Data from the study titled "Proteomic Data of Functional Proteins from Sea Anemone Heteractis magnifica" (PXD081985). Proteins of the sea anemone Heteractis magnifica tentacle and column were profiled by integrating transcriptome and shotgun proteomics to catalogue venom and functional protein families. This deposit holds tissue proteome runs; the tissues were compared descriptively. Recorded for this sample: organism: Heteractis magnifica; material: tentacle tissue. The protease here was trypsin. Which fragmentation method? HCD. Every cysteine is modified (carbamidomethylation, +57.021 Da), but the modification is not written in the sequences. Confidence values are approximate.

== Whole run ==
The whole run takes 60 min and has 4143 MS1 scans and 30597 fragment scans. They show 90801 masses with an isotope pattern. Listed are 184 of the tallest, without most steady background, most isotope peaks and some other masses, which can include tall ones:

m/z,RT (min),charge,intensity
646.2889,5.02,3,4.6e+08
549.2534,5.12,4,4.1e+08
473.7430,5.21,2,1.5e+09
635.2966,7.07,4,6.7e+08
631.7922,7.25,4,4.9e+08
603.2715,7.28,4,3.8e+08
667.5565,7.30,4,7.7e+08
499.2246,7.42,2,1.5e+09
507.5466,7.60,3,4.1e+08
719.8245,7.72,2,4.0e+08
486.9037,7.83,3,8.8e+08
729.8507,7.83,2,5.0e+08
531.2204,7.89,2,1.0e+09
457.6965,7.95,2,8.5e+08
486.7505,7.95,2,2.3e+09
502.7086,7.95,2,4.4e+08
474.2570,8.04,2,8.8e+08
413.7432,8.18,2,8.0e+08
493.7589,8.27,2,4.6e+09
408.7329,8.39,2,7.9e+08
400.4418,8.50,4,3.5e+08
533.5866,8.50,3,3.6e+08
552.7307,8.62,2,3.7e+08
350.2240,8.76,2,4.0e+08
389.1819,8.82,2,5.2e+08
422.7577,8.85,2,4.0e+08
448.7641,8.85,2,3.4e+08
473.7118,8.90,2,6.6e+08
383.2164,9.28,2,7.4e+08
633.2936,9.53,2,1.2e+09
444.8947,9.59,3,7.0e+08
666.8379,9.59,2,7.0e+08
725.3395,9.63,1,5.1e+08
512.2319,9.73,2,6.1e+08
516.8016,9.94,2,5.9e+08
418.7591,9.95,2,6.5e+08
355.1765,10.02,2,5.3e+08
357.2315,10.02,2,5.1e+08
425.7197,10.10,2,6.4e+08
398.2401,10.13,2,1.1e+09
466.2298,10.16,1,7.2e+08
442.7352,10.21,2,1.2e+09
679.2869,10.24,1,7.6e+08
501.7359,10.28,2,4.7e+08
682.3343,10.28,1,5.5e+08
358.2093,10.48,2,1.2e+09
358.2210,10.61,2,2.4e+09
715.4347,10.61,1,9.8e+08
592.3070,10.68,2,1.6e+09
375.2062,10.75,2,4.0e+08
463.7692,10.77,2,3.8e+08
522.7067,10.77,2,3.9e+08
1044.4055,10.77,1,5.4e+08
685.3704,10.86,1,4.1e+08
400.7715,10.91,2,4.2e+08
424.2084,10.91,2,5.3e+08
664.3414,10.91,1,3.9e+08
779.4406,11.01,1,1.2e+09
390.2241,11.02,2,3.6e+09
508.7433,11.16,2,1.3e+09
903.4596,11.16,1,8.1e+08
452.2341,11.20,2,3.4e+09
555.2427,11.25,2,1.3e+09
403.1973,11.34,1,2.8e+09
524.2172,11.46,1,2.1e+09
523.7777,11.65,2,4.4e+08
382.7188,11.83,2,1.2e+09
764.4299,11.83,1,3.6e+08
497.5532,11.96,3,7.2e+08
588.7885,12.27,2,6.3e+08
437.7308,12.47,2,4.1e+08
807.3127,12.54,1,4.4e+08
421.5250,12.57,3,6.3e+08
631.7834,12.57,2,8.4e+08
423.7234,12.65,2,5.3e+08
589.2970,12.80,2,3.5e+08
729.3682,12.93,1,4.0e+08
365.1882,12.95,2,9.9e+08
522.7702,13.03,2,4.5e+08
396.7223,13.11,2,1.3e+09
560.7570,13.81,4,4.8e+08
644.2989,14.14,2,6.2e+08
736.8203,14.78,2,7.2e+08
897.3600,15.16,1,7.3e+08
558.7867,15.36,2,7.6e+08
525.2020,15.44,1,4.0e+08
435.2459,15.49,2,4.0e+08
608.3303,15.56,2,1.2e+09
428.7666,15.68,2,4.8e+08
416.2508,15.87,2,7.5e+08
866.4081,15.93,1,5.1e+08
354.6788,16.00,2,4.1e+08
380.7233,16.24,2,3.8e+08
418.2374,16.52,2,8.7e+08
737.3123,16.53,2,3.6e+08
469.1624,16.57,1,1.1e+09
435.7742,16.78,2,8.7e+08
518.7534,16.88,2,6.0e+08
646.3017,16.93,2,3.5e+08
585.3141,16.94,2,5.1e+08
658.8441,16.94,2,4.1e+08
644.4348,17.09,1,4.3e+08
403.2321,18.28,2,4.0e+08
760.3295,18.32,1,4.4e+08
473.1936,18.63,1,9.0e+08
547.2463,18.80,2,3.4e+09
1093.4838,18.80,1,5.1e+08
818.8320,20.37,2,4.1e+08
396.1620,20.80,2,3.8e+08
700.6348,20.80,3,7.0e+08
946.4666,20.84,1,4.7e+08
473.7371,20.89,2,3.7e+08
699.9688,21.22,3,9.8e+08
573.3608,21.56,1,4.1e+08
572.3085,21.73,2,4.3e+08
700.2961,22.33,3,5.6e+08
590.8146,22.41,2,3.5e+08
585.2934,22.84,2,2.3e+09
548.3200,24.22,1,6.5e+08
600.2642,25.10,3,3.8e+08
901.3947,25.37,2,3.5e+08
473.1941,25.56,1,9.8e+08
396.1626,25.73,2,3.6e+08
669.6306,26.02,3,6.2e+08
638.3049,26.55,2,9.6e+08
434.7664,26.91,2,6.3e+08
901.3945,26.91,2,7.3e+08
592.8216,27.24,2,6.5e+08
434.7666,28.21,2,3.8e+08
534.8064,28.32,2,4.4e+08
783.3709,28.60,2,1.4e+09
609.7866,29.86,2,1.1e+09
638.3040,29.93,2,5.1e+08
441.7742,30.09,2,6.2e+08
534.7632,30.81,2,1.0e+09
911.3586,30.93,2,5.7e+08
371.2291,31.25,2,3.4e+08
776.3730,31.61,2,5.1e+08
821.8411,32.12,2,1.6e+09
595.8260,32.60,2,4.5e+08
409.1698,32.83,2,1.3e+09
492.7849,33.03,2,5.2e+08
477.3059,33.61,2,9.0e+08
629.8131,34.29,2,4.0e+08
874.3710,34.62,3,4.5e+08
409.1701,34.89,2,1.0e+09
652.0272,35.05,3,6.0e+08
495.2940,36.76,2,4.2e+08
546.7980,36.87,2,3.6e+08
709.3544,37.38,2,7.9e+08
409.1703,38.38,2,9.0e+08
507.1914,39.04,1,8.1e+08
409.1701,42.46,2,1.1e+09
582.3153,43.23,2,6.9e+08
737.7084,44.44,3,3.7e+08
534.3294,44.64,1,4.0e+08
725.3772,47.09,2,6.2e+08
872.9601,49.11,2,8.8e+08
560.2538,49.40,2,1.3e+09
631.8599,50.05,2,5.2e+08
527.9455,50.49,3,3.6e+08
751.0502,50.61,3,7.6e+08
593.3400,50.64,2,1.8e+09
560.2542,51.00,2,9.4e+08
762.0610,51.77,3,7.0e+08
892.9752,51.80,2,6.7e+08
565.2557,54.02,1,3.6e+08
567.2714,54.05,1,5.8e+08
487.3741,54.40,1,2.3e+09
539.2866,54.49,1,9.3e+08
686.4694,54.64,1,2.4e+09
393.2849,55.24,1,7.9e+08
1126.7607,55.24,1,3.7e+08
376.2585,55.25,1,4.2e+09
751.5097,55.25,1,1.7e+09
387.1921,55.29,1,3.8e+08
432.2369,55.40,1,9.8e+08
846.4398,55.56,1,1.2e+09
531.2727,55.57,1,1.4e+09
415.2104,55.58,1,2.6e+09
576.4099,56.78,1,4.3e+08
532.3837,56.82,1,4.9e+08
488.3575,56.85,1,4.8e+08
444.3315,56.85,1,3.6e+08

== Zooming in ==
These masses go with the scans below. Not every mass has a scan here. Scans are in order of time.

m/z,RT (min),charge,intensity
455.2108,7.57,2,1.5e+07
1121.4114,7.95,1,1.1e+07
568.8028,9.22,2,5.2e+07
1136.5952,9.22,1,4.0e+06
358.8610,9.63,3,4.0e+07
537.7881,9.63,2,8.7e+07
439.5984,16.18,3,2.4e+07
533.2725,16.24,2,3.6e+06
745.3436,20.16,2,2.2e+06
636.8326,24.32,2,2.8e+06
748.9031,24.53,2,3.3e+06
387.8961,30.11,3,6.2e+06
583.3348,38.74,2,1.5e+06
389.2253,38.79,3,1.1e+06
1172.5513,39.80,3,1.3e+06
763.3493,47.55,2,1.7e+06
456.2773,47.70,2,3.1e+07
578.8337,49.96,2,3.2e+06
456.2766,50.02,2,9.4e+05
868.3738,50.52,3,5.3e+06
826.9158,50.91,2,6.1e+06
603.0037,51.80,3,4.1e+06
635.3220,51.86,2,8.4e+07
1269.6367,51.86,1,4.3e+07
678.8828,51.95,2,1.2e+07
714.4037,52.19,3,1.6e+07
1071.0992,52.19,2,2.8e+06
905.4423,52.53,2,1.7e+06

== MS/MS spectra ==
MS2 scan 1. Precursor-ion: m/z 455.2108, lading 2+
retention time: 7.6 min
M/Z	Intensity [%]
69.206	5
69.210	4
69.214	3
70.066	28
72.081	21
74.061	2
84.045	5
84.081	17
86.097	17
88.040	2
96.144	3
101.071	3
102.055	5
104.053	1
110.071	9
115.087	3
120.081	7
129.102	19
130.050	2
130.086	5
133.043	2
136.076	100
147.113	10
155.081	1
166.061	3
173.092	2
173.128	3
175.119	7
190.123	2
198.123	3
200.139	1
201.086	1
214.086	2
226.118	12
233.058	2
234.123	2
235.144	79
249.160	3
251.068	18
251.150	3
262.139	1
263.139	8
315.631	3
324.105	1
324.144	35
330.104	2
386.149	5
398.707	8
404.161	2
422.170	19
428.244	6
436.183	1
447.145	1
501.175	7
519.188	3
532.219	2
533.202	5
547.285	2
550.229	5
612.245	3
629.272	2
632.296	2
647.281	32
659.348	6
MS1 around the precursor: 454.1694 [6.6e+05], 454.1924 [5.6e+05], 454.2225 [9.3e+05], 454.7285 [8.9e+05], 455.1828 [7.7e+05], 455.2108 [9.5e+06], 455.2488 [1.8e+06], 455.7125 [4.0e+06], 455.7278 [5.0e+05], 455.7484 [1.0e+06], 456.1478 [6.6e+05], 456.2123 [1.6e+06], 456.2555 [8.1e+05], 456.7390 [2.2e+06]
Annotated peaks: y1 +K = 147.113; y2 +D = 262.139; y3 +C = 422.170; y4 +Q = 550.229; y5 +P = 647.281; y5 2+ = 324.144; b2 +YV = 263.139; y1-H2O = 129.102; y1-NH3 = 130.086; y3-H2O = 404.161; y4-H2O = 532.219; y4-NH3 = 533.202; y5-H2O = 629.272; y5-NH3 2+ = 315.631; a2 = 235.144; internal PQ-CO = 198.123; internal PQ = 226.118; internal PQC = 386.149; internal PQCD = 501.175; P immonium = 70.066; V immonium = 72.081; Q-NH3 immonium = 84.045; K-NH3 immonium = 84.081; D immonium = 88.040; Q immonium = 101.071; C(cam) immonium = 133.043; Y immonium = 136.076
Peptide call: YVPQCDK, fairly high

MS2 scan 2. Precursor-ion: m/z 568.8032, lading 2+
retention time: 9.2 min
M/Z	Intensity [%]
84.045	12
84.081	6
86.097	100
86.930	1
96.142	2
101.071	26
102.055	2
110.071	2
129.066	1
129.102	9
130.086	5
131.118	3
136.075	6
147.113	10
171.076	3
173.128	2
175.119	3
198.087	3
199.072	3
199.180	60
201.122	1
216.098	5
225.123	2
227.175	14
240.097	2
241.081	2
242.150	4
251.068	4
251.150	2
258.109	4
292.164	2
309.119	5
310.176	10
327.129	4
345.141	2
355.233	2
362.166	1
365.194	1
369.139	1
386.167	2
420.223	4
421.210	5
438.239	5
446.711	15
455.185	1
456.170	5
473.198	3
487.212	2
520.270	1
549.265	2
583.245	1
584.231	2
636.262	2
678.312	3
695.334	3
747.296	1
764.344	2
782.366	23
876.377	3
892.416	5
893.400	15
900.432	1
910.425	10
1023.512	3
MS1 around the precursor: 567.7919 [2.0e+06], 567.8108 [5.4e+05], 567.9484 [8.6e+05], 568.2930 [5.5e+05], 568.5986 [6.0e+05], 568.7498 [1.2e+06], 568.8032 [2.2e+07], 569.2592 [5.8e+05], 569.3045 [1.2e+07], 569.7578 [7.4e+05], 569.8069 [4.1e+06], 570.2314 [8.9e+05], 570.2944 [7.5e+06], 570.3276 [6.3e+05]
Annotated peaks: y1 +K = 147.113; y2 +Y = 310.176; y5 +QEQ = 695.334; y6 +S = 782.366; y7 +Q = 910.425; y8 +L = 1023.512; b2 +LL = 227.175; b3 +Q = 355.233; y1-H2O = 129.102; y1-NH3 = 130.086; y2-H2O = 292.164; y3-H2O = 420.223; y3-NH3 = 421.210; y4-H2O = 549.265; y5-NH3 = 678.312; y7-H2O = 892.416; y7-NH3 = 893.400; y7-H2O 2+ = 446.711; a2 = 199.180; internal QS-H2O = 198.087; internal QS = 216.098; internal QE-H2O = 240.097; internal LQ = 242.150; internal QE = 258.109; internal SQE-H2O = 327.129; internal SQE = 345.141; internal QEQ = 386.167; internal QSQE = 473.198; E-H2O immonium = 84.045; K-NH3 immonium = 84.081; L/I immonium = 86.097; Q immonium = 101.071; E immonium = 102.055; Y immonium = 136.075
Peptide call: LLQSQEQYK, high

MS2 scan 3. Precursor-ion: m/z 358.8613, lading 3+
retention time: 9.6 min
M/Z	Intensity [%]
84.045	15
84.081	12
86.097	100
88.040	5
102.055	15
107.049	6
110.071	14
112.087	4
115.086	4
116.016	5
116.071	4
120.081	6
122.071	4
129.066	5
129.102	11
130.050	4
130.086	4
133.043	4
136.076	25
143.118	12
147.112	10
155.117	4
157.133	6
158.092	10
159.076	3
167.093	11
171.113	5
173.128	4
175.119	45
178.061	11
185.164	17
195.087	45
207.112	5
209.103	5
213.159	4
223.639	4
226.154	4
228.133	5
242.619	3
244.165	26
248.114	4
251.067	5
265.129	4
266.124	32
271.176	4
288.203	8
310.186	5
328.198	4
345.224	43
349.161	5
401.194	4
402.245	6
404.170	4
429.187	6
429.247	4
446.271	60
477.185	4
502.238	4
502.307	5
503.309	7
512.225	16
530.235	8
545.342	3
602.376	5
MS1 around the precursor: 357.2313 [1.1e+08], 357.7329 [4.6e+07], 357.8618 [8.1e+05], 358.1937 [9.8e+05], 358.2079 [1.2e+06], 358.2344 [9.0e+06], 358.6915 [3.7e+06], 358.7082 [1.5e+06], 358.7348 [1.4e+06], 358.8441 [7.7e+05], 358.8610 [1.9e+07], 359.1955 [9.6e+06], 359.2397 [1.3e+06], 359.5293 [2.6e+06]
Annotated peaks: nothing assigned
Peptide call: no confident match

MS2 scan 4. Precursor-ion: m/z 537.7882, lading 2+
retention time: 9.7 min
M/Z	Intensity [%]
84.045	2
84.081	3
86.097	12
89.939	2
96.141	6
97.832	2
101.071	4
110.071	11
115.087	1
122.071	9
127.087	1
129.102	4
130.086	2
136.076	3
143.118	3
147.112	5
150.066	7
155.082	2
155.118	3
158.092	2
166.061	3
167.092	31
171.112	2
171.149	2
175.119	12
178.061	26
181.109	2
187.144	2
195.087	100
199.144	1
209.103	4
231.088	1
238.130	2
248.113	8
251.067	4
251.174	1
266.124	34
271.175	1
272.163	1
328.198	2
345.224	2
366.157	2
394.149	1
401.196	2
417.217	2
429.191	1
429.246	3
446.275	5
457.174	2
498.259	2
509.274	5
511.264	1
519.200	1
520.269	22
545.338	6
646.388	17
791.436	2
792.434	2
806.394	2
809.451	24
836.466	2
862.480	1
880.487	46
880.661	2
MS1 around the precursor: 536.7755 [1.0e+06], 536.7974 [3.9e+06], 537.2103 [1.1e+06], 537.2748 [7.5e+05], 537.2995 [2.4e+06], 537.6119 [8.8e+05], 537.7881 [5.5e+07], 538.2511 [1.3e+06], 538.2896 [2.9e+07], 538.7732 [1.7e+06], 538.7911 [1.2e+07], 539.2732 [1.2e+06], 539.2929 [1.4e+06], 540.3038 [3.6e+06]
Annotated peaks: nothing assigned
Peptide call: unknown

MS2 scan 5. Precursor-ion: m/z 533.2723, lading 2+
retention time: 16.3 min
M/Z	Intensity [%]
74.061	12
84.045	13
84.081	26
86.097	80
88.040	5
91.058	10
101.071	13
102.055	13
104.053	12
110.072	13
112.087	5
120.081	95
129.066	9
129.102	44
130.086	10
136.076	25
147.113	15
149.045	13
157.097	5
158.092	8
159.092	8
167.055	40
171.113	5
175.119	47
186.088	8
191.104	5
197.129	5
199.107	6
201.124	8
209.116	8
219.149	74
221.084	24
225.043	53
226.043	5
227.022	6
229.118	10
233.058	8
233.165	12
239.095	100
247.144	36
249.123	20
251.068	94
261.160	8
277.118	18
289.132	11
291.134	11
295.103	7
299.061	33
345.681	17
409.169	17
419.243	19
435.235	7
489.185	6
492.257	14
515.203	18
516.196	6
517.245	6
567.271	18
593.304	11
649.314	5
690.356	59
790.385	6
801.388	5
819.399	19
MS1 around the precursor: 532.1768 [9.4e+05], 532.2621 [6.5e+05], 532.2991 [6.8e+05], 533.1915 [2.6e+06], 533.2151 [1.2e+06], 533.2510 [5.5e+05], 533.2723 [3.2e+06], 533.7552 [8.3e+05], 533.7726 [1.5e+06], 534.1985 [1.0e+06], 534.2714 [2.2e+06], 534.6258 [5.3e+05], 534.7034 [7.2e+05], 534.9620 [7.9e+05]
Annotated peaks: y1 +R = 175.119; y3 +PY = 435.235; y4 +G = 492.257; y5 +T = 593.304; y6 +P = 690.356; y6 2+ = 345.681; y7 +E = 819.399; b2 +VF = 247.144; y1-NH3 = 158.092; y7-H2O = 801.388; a2 = 219.149; T immonium = 74.061; E-H2O immonium = 84.045; E immonium = 102.055; R-NH3 immonium = 112.087; F immonium = 120.081; Y immonium = 136.076
Peptide call: VFEPTGPYR, high

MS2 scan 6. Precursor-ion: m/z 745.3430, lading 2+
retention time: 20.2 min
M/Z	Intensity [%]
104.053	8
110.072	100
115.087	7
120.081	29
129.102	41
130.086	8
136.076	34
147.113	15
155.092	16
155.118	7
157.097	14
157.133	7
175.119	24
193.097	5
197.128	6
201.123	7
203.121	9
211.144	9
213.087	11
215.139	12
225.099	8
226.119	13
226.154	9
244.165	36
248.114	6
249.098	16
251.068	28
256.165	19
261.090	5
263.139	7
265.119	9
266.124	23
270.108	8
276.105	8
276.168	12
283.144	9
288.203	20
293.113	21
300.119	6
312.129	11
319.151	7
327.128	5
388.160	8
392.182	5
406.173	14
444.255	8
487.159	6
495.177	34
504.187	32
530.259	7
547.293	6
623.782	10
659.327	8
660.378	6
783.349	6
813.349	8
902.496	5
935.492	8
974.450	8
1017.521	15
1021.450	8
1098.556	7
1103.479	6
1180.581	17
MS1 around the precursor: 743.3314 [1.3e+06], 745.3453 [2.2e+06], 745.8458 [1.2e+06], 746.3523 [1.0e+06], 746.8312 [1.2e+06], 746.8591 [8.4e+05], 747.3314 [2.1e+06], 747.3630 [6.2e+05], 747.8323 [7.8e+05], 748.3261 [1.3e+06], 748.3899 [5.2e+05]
Annotated peaks: y3 +HSY = 406.173; b2 +HQ = 266.124; b7 = 813.349; y3-H2O = 388.160; y6-H2O = 659.327; b2-H2O = 248.114; b2-NH3 = 249.098; b3-H2O = 319.151; H immonium = 110.072; F immonium = 120.081; Y immonium = 136.076
Peptide call: HQAFEAEISAHSY, low

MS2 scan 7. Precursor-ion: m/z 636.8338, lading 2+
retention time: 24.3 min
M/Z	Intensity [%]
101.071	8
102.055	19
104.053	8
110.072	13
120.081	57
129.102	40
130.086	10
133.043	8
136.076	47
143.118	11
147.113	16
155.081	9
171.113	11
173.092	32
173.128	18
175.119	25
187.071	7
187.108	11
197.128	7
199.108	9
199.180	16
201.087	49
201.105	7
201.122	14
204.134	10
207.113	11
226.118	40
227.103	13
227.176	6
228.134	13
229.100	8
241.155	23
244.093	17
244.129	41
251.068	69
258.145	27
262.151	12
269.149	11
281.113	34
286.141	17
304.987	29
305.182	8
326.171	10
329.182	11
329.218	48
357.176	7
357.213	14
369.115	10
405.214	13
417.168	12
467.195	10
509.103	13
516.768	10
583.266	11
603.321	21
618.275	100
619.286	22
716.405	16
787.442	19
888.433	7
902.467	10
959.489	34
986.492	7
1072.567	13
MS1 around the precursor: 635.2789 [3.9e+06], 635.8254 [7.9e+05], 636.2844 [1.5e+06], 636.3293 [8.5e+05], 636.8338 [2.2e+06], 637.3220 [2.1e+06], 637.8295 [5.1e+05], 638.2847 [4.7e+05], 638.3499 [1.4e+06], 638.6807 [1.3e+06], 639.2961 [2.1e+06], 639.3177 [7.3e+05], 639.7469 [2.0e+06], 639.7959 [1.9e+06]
Annotated peaks: y1 +R = 175.119; y2 +S = 262.151; y5 +NQV = 603.321; y6 +L = 716.405; y7 +A = 787.442; y8 +D = 902.467; y9 +G = 959.489; y10 +L = 1072.567; b2 +AE = 201.087; a2 = 173.092; Q immonium = 101.071; E immonium = 102.055
Peptide call: AELGDALNQVSR, high

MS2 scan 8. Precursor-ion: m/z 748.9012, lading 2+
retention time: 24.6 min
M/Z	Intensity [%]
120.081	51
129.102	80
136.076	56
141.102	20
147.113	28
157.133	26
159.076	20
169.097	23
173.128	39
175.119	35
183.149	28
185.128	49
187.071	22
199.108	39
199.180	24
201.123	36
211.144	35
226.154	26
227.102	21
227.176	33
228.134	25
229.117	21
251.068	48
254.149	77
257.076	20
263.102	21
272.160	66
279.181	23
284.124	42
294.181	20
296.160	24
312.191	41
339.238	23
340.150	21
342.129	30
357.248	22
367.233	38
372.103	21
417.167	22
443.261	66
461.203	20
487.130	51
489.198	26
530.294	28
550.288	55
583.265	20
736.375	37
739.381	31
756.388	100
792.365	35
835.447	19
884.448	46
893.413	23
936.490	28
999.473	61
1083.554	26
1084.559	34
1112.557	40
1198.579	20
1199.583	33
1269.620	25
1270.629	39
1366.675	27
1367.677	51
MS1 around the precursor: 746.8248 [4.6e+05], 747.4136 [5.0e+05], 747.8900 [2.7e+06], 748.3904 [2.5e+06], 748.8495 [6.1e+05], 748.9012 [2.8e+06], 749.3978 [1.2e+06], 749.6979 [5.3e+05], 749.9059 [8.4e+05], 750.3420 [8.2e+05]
Annotated peaks: y1 +K = 147.113; y4 +PQA = 443.261; y5 +S = 530.294; y7 +PE = 756.388; y9 +GA = 884.448; y10 +D = 999.473; y11 +I = 1112.557; b2 +LA = 185.128; b3 +S = 272.160; y1-H2O = 129.102; y2-NH3 = 201.123; y14-NH3 = 1366.675; b3-H2O = 254.149; b4-H2O = 367.233; a2 = 157.133
Peptide call: LASIIDGAPESPQAK, high

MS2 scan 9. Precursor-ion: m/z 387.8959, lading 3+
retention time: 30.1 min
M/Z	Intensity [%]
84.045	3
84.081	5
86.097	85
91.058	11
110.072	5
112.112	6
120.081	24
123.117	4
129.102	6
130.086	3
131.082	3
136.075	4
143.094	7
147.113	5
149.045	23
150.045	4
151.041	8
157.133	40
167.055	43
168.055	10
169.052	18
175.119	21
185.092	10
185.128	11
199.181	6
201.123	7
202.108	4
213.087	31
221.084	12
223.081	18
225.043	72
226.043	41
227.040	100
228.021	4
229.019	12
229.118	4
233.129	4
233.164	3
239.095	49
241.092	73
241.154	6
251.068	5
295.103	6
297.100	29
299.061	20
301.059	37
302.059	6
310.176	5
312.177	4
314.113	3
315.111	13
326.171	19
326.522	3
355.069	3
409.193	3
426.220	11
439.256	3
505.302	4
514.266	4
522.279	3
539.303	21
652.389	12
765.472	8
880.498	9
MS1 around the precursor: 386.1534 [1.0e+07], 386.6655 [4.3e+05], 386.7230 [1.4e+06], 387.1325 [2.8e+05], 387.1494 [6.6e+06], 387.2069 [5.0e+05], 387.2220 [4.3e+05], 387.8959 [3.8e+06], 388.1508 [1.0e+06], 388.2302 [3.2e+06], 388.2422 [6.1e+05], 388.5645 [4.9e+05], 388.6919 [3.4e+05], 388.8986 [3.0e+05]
Annotated peaks: y1 +R = 175.119; y2 +H = 312.177; y3 +N = 426.220; y4 +I = 539.303; y5 +I = 652.389; y6 +L = 765.472; y7 +D = 880.498; y8 3+ +P = 326.522; b2 +AL = 185.128; y3-NH3 = 409.193; y4-NH3 = 522.279; a2 = 157.133; internal LPD = 326.171; internal LPDL = 439.256; L/I immonium = 86.097; H immonium = 110.072
Peptide call: ALPDLIINHR, high

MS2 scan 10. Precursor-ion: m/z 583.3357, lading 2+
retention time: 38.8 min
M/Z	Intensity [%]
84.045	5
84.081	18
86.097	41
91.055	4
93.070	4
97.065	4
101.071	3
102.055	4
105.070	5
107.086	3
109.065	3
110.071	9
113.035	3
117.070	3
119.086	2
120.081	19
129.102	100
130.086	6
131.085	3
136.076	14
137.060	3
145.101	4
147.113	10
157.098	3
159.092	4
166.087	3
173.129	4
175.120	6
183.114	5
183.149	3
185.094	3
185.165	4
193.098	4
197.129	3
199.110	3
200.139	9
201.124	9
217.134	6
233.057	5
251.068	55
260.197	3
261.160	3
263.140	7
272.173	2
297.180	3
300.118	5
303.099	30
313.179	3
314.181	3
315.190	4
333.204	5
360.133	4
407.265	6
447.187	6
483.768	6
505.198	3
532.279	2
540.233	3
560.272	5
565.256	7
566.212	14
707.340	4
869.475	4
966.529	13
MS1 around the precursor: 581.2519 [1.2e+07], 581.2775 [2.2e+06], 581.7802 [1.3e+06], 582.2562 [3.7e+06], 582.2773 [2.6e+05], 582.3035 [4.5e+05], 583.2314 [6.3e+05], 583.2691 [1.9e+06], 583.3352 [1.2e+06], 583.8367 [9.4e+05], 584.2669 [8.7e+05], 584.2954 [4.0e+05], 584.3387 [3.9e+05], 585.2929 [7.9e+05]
Annotated peaks: y1 +K = 147.113; y2 +L = 260.197; y3 +F = 407.265; y7 = 869.475; y8 +P = 966.529; y8 2+ = 483.768; b2 +AK = 200.139; y1-H2O = 129.102; y1-NH3 = 130.086; b2-NH3 = 183.114; internal PSD = 300.118; internal PSDF = 447.187; internal PSDFL = 560.272; internal PSDFLF = 707.340; K-NH3 immonium = 84.081; L/I immonium = 86.097; F immonium = 120.081
Peptide call: AKPSDFLFLK, high

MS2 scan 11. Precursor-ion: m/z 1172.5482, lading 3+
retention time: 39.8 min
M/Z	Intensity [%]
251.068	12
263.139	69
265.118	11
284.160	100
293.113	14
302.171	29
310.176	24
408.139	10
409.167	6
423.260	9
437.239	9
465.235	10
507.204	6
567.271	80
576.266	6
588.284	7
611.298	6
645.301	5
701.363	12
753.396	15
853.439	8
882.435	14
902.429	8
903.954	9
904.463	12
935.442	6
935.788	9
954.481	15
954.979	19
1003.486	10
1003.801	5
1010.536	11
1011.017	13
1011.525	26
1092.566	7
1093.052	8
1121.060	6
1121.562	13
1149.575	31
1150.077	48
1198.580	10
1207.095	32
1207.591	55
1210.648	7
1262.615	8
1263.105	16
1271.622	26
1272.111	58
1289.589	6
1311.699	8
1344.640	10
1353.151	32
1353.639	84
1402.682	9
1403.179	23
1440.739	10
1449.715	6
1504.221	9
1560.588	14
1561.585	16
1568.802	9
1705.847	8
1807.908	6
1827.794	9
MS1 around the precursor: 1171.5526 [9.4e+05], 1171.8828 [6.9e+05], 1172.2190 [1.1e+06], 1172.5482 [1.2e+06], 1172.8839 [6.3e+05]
Annotated peaks: nothing assigned
Peptide call: unknown

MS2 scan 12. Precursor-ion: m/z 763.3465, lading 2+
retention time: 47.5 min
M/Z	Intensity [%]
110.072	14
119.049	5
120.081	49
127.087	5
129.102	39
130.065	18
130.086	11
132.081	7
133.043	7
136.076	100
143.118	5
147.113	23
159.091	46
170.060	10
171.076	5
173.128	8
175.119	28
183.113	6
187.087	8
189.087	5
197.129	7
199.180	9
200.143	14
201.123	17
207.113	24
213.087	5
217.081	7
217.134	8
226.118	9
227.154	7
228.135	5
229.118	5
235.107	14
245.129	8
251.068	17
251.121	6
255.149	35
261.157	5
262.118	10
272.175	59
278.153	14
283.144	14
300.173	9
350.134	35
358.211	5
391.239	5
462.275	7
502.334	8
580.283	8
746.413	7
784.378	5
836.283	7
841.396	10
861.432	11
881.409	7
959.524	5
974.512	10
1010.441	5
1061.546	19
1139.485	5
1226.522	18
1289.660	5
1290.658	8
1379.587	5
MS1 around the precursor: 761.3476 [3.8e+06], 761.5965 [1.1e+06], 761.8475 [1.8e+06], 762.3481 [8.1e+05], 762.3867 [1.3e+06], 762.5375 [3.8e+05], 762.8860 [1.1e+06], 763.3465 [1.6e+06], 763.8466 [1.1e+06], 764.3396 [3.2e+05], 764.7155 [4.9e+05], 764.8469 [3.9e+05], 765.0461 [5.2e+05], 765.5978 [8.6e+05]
Annotated peaks: y1 +K = 147.113; y2 +M = 278.153; y3 +I = 391.239; y4 +A = 462.275; y7 +CMQ = 881.409; y8 +E = 1010.441; y9 +E = 1139.485; y10 +S = 1226.522; b2 +WL = 300.173; b11 = 1379.587; y1-H2O = 129.102; y1-NH3 = 130.086; a2 = 272.175; C(cam) immonium = 133.043; W immonium = 159.091
Peptide call: WLSEECMQAIMK, high

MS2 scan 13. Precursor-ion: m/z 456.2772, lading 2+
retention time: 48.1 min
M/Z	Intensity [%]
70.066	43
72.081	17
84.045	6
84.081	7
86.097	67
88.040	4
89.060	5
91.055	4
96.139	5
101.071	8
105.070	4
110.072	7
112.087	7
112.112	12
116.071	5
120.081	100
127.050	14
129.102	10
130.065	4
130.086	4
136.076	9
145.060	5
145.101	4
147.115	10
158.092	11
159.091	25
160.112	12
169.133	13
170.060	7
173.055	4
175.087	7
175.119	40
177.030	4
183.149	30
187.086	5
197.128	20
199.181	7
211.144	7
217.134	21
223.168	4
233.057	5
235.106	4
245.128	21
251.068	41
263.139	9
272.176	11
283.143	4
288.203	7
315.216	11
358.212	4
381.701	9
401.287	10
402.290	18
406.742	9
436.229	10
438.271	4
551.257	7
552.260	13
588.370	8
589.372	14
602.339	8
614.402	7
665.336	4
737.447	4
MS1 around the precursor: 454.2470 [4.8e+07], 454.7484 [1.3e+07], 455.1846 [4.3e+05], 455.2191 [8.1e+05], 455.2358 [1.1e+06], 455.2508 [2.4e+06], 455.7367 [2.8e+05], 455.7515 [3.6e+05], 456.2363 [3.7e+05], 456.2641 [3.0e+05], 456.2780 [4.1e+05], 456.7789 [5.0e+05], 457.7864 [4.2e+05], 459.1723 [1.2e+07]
Annotated peaks: y1 +R = 175.119; y4 +QIW = 602.339; y5 2+ +L = 358.212; b2 +[Delta:H(2)C(2)]-LG = 197.128; b4 +LQ = 438.271; y1-NH3 = 158.092; a1 = 112.112; a2 = 169.133; Q-NH3 immonium = 84.045; L/I immonium = 86.097; Q immonium = 101.071; R-NH3 immonium = 112.087; W immonium = 159.091
Peptide call: [Delta:H(2)C(2)]-LGLQIWR, very low / PIVQWLR, very low
Another sequence also explains some of the peaks.

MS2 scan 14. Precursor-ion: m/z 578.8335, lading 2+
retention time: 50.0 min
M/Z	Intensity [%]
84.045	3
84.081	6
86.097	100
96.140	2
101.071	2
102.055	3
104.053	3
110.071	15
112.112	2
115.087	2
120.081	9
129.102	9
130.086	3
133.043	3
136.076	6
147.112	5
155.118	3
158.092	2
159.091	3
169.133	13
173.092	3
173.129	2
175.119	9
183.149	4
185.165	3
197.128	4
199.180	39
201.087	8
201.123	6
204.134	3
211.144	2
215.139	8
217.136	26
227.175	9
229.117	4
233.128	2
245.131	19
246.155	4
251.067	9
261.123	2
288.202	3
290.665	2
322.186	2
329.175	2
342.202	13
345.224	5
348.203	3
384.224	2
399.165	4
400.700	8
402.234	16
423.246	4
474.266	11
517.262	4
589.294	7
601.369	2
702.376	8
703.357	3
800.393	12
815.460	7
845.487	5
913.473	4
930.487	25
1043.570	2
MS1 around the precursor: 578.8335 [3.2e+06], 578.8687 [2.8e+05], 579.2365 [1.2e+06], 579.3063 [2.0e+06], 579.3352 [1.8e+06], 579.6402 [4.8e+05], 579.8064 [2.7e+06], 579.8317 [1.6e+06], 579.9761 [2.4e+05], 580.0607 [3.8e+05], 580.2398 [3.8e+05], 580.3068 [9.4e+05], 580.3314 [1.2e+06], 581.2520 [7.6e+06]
Annotated peaks: y1 +R = 175.119; y2 +I = 288.202; y3 +G = 345.224; y4 +E = 474.266; y5 +D = 589.294; y6 +L = 702.376; y7 +L = 815.460; y8 +D = 930.487; y9 +I = 1043.570; b2 +LI = 227.175; b3 +D = 342.202; y1-NH3 = 158.092; a2 = 199.180; internal ID-CO = 201.123; internal ID = 229.117; E-H2O immonium = 84.045; L/I immonium = 86.097; E immonium = 102.055
Peptide call: LIDLLDEGIR, high

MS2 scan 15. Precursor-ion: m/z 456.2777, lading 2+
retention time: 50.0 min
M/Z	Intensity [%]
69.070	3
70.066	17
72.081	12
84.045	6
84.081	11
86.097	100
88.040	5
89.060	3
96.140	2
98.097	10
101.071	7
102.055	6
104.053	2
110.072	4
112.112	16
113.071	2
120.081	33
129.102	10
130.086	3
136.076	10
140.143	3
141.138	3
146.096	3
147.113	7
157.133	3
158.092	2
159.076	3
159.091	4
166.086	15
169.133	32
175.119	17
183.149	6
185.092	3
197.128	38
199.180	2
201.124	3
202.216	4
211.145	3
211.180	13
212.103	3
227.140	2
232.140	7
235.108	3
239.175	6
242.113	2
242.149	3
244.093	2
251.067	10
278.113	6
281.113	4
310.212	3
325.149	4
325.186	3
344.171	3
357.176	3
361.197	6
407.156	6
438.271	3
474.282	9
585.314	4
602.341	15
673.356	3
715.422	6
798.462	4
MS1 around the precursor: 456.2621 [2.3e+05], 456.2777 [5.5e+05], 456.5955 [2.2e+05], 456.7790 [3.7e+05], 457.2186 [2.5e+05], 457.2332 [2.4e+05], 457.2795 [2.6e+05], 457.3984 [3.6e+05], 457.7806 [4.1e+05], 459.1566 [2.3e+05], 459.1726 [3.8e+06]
Annotated peaks: y1 +R = 175.119; y2 +W = 361.197; y3 +I = 474.282; y4 +Q = 602.341; y5 +L = 715.422; b2 +[Delta:H(2)C(2)]-LG = 197.128; b3 +L = 310.212; b4 +Q = 438.271; y1-NH3 = 158.092; y2-NH3 = 344.171; y4-NH3 = 585.314; a1 = 112.112; a2 = 169.133; internal LQ = 242.149; Q-NH3 immonium = 84.045; L/I immonium = 86.097; Q immonium = 101.071; W immonium = 159.091
Peptide call: [Delta:H(2)C(2)]-LGLQIWR, low

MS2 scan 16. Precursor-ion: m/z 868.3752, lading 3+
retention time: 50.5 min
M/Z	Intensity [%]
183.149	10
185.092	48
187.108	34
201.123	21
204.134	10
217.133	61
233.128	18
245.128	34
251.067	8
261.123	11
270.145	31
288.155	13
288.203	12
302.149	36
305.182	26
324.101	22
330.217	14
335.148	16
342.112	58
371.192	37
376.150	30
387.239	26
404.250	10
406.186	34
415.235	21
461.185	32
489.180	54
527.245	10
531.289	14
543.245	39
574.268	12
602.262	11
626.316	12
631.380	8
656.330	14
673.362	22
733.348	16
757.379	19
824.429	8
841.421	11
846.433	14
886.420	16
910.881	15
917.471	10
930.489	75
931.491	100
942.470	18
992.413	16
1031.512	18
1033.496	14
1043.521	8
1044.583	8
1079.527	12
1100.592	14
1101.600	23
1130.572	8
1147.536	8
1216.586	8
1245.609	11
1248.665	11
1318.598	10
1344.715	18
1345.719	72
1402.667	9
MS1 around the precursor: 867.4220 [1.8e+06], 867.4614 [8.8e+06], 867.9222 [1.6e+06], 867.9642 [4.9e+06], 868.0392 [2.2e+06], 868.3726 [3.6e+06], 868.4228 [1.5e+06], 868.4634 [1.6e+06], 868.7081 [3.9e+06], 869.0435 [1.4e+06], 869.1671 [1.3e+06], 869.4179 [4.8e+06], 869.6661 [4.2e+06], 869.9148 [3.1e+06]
Annotated peaks: nothing assigned
Peptide call: not identified

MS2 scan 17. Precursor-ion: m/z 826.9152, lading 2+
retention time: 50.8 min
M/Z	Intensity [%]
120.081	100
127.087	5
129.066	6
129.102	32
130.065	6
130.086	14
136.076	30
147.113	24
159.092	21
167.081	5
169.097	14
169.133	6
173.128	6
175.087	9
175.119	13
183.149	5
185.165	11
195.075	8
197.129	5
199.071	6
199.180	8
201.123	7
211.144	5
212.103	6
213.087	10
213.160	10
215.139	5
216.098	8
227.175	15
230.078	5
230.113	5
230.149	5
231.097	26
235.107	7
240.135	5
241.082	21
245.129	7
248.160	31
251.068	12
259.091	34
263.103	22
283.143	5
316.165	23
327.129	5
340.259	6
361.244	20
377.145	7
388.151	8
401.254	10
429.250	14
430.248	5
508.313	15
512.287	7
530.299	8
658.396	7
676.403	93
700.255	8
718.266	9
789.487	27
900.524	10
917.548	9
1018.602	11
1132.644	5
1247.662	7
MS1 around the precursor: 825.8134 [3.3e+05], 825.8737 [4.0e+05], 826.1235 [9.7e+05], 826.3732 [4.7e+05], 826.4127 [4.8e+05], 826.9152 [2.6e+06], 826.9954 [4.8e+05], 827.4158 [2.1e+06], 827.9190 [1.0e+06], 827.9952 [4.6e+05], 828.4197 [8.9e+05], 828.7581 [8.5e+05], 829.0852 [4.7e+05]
Annotated peaks: y1 +K = 147.113; y2 +T = 248.160; y3 +L = 361.244; y4 +F = 508.313; y6 +PA = 676.403; y7 +L = 789.487; y8 +Q = 917.548; y9 +T = 1018.602; y10 +N = 1132.644; y11 +D = 1247.662; b2 +EE = 259.091; y1-H2O = 129.102; y1-NH3 = 130.086; y2-H2O = 230.149; y6-H2O = 658.396; y8-NH3 = 900.524; b2-H2O = 241.082; b3-H2O = 388.151; b6-H2O = 718.266; a2 = 231.097; internal PA = 169.097; internal LP-CO = 183.149; internal LT-H2O = 197.129; internal LP = 211.144; internal TQ-H2O = 212.103; internal LT = 215.139; internal NT = 216.098; internal DN = 230.078; internal TQ = 230.113; internal FD-CO = 235.107; internal FD = 263.103; internal PAF = 316.165; internal FDN = 377.145; internal LPAF = 429.250; internal PAFLT = 530.299; F immonium = 120.081
Peptide call: EEFDNTQLPAFLTK, high

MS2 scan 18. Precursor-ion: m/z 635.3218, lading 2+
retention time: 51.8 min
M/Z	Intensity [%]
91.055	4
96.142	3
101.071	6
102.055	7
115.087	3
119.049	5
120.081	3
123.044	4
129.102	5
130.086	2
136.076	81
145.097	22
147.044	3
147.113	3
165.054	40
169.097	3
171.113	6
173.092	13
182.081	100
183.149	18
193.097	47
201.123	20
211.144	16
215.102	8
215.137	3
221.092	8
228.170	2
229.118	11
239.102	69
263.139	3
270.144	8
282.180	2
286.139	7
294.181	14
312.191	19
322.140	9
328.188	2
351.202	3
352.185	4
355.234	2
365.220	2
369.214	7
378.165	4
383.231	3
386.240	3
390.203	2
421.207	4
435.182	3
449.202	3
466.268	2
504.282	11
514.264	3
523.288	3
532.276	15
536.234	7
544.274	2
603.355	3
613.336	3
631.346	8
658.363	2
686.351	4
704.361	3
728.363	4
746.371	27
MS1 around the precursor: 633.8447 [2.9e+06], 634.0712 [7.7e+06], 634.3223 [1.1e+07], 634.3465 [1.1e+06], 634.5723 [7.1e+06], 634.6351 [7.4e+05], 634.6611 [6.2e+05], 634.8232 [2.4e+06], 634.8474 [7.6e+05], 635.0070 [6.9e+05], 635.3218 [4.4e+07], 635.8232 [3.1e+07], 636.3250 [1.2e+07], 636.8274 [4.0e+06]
Annotated peaks: y1 +Y = 182.081; y2 +G = 239.102; y3 +L = 352.185; b2 +TA = 173.092; b3 +P = 270.144; b4 +L = 383.231; b7 +TGY = 704.361; y2-H2O = 221.092; y4-H2O = 449.202; b4-H2O = 365.220; b5-H2O = 466.268; b6-H2O = 523.288; b7-H2O = 686.351; a2 = 145.097; a4 = 355.234; internal AP = 169.097; internal LG = 171.113; internal PL-CO = 183.149; internal DL-CO = 201.123; internal PL = 211.144; internal VD = 215.102; internal LT = 215.137; internal DL = 229.118; internal YV = 263.139; internal APL = 282.180; internal DLG = 286.139; internal PLT-H2O = 294.181; internal PLT = 312.191; internal TGY = 322.140; internal VDL = 328.188; internal PLTG = 369.214; internal YVD = 378.165; internal TGYV = 421.207; internal PLTGY = 532.276; internal PLTGYV = 631.346; Y immonium = 136.076
Peptide call: TAPLTGYVDLGY, high

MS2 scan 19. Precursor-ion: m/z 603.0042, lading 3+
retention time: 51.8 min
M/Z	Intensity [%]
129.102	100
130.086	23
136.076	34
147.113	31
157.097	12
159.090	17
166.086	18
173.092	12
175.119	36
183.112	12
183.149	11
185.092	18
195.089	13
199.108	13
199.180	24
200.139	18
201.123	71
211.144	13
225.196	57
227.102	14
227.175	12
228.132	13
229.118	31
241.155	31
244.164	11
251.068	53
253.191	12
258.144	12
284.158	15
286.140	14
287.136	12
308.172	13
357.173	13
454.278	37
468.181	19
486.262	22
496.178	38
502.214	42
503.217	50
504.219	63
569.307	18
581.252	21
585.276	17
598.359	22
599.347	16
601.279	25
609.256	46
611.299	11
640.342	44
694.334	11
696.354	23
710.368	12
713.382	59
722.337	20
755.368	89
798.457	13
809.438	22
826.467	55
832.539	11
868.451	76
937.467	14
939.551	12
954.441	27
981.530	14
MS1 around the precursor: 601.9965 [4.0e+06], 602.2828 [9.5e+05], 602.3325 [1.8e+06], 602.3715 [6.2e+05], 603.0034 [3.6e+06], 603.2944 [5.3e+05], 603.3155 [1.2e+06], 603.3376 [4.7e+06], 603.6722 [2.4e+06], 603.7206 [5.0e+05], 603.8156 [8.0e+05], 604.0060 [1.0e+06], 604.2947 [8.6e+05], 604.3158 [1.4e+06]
Annotated peaks: y1 +K = 147.113; y4 +GHI = 454.278; y5 +D = 569.307; y6 +A = 640.342; y7 +D = 755.368; y8 +L = 868.451; y9 +L = 981.530; b2 +DL = 229.118; b6 = 713.382; b7 +L = 826.467; b8 +L = 939.551; y1-H2O = 129.102; y1-NH3 = 130.086; b6-NH3 = 696.354; b7-NH3 = 809.438; a2 = 201.123; internal GHI = 308.172
Peptide call: DLKLENLLLDADGHIK, high

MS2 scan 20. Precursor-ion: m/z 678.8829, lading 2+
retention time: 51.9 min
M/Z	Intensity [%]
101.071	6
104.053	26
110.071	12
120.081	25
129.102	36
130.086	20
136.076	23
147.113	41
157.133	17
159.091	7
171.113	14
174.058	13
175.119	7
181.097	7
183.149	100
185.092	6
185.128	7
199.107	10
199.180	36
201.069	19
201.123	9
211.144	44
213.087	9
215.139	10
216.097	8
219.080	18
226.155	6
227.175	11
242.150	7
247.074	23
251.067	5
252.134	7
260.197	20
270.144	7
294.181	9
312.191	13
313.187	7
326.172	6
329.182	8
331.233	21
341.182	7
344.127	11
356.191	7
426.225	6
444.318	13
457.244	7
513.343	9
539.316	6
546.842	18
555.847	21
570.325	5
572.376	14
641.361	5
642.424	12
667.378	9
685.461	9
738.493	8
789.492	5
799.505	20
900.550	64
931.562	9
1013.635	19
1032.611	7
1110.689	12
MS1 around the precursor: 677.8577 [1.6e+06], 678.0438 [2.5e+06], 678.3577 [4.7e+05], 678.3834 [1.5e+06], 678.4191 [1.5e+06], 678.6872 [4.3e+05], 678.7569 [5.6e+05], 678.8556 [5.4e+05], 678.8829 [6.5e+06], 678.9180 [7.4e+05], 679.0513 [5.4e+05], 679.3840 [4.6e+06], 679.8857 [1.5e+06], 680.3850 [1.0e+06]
Annotated peaks: y1 +K = 147.113; y2 +L = 260.197; y3 +A = 331.233; y4 +I = 444.318; y5 +Q = 572.376; y6 +I = 685.461; y7 +N = 799.505; y8 +T = 900.550; y9 +L = 1013.635; y10 +P = 1110.689; y10 2+ = 555.847; b2 +MD = 247.074; b3 +P = 344.127; y1-H2O = 129.102; y1-NH3 = 130.086; y10-H2O 2+ = 546.842; a2 = 219.080; internal PLT-H2O = 294.181; internal PLT = 312.191; internal QIA = 313.187; internal DPL = 326.172; internal LTN = 329.182; internal NIQ = 356.191; internal TNIQ = 457.244; internal PLTNI = 539.316; internal PLTNIQ = 667.378; Q immonium = 101.071; M immonium = 104.053
Peptide call: MDPLTNIQIALK, high

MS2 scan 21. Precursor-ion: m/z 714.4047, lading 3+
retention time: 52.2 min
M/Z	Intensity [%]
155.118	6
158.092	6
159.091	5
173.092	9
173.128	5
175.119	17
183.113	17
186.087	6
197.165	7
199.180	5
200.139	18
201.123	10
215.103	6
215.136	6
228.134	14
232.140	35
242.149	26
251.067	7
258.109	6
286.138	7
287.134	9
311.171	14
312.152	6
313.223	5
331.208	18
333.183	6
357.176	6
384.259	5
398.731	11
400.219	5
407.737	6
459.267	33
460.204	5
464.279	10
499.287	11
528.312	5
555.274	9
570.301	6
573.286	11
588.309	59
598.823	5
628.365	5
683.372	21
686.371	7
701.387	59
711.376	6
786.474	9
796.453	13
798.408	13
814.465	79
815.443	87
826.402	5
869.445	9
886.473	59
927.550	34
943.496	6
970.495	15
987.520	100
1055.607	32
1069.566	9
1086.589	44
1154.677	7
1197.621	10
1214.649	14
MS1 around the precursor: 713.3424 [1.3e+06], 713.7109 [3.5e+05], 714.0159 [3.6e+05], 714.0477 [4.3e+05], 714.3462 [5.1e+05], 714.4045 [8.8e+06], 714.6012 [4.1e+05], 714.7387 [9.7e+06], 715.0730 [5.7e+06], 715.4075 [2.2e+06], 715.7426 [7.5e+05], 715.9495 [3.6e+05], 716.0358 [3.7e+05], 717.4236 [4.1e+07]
Annotated peaks: y1 +R = 175.119; y2 +G = 232.140; y3 +V = 331.208; y4 +Q = 459.267; y5 +E = 588.309; y7 +NL = 815.443; y8 +A = 886.473; y9 +T = 987.520; y10 +V = 1086.589; y11 +Q = 1214.649; b3 +KIA = 313.223; b4 +A = 384.259; b5 +D = 499.287; b7 +TT = 701.387; b8 +L = 814.465; b8 2+ = 407.737; b9 +L = 927.550; b9 2+ = 464.279; b10 +Q = 1055.607; b10 2+ = 528.312; b11 +V = 1154.677; b12 2+ +T = 628.365; y1-NH3 = 158.092; y5-H2O = 570.301; y7-NH3 = 798.408; y8-NH3 = 869.445; y9-NH3 = 970.495; y10-NH3 = 1069.566; y11-NH3 = 1197.621; y11-H2O 2+ = 598.823; b7-H2O = 683.372; b8-H2O = 796.453; b8-H2O 2+ = 398.731; a8 = 786.474; internal TA = 173.092; internal VT-CO = 173.128; internal VT-H2O = 183.113; internal AN = 186.087; internal QV-CO = 200.139; internal VT = 201.123; internal QV = 228.134; internal LQ = 242.149; internal EQ = 258.109; internal TAN = 287.134; internal NLE = 357.176; internal QVTA = 400.219
Peptide call: KIAADTTLLQVTANLEQVGR, high

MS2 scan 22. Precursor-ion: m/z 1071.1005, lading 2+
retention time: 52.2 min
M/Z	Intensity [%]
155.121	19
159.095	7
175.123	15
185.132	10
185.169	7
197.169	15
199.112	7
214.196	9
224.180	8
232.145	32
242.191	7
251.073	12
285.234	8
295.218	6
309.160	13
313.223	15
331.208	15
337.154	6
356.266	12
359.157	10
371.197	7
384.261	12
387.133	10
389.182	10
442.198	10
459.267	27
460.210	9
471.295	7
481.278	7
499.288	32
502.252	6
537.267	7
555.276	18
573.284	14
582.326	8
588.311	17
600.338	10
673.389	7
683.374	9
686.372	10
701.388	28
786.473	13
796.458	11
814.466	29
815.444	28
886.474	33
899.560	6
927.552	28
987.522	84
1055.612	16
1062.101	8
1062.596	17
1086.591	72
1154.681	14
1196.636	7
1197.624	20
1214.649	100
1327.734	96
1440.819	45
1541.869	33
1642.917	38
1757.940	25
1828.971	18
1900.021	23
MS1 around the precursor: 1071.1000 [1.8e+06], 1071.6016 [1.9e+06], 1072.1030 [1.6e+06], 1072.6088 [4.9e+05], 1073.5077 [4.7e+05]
Same neutral mass as scan 21, in a different charge state and at about the same time. The peaks in common include that scan's y3, y4, y5, y7, y8, y9, y10 and y11.
Annotated peaks: y3 +VGR = 331.208; y4 +Q = 459.267; y5 +E = 588.311; y7 +NL = 815.444; y8 +A = 886.474; y9 +T = 987.522; y10 +V = 1086.591; y11 +Q = 1214.649; y12 +L = 1327.734; y14 +TL = 1541.869; y15 +T = 1642.917; y16 +D = 1757.940; y17 +A = 1828.971; y18 +A = 1900.021; b3 +KIA = 313.223; b4 +A = 384.261; b5 +D = 499.288; b6 +T = 600.338; b7 +T = 701.388; b8 +L = 814.466; b9 +L = 927.552; b10 +Q = 1055.612; b11 +V = 1154.681; b14 +TAN = 1440.819; y11-H2O = 1196.636; y11-NH3 = 1197.624; b5-H2O = 481.278; b6-H2O = 582.326; b7-H2O = 683.374; b8-H2O = 796.458; a4 = 356.266; a5 = 471.295; a7 = 673.389; a8 = 786.473; a9 = 899.560; parent-H2O 2+ = 1062.101; parent-NH3 2+ = 1062.596; internal AADT = 359.157
Peptide call: KIAADTTLLQVTANLEQVGR, high

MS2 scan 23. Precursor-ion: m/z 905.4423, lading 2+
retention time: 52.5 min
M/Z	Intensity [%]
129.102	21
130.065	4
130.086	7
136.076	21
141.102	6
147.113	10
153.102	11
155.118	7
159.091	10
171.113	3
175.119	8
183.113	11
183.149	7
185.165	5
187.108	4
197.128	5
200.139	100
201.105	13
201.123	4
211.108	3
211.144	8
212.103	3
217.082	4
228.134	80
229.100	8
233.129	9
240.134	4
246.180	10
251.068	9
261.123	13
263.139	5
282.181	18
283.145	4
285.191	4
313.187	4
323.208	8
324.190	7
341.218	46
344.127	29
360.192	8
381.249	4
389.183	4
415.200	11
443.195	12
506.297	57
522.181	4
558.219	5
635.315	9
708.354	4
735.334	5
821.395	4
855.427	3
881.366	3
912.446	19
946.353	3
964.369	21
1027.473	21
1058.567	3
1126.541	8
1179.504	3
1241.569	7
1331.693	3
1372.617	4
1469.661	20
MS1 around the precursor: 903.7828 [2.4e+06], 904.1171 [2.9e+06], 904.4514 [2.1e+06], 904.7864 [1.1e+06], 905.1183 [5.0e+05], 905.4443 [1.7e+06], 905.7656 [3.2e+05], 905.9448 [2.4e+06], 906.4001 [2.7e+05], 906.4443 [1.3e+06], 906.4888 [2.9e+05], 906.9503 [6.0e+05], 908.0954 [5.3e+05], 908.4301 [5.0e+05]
Annotated peaks: y1 +K = 147.113; y2 +V = 246.180; y4 +PY = 506.297; y6 +SD = 708.354; y7 +F = 855.427; y8 +G = 912.446; y9 +N[Deamidated] = 1027.473; y10 +V = 1126.541; y11 +D = 1241.569; y12 +M = 1372.617; y13 +P = 1469.661; y13 2+ = 735.334; b2 +NL = 228.134; b3 +I = 341.218; y1-H2O = 129.102; y1-NH3 = 130.086; b2-NH3 = 211.108; b3-H2O = 323.208; b3-NH3 = 324.190; a2 = 200.139; internal IP-CO = 183.149; internal PM-CO = 201.105; internal IP = 211.144; internal PM = 229.100; internal PY-CO = 233.129; internal PY = 261.123; internal YV = 263.139; internal PMD = 344.127; internal PYV = 360.192; internal PMDV = 443.195; internal PMDVN[Deamidated] = 558.219; Y immonium = 136.076
Peptide call: NLIPMDVN[Deamidated]GFSDPYVK, high

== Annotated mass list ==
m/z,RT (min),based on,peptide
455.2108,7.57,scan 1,YVPQCDK
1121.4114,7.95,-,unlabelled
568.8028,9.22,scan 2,LLQSQEQYK
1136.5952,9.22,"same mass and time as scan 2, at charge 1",LLQSQEQYK
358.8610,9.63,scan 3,unlabelled
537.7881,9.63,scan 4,unlabelled
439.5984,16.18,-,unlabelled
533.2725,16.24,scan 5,VFEPTGPYR
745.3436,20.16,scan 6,HQAFEAEISAHSY (uncertain)
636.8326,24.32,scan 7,AELGDALNQVSR
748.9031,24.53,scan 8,LASIIDGAPESPQAK
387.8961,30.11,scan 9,ALPDLIINHR
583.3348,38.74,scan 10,AKPSDFLFLK
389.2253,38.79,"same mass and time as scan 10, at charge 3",AKPSDFLFLK
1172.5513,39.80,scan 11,unlabelled
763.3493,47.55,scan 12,WLSEECMQAIMK
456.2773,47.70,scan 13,[Delta:H(2)C(2)]-LGLQIWR (only a guess)
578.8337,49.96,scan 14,LIDLLDEGIR
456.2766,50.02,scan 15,[Delta:H(2)C(2)]-LGLQIWR (uncertain)
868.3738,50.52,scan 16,unlabelled
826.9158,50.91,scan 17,EEFDNTQLPAFLTK
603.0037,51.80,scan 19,DLKLENLLLDADGHIK
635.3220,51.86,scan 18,TAPLTGYVDLGY
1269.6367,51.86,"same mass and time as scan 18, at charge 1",TAPLTGYVDLGY
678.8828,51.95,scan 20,MDPLTNIQIALK
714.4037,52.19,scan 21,KIAADTTLLQVTANLEQVGR
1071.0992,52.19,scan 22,KIAADTTLLQVTANLEQVGR
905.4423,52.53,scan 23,NLIPMDVN[Deamidated]GFSDPYVK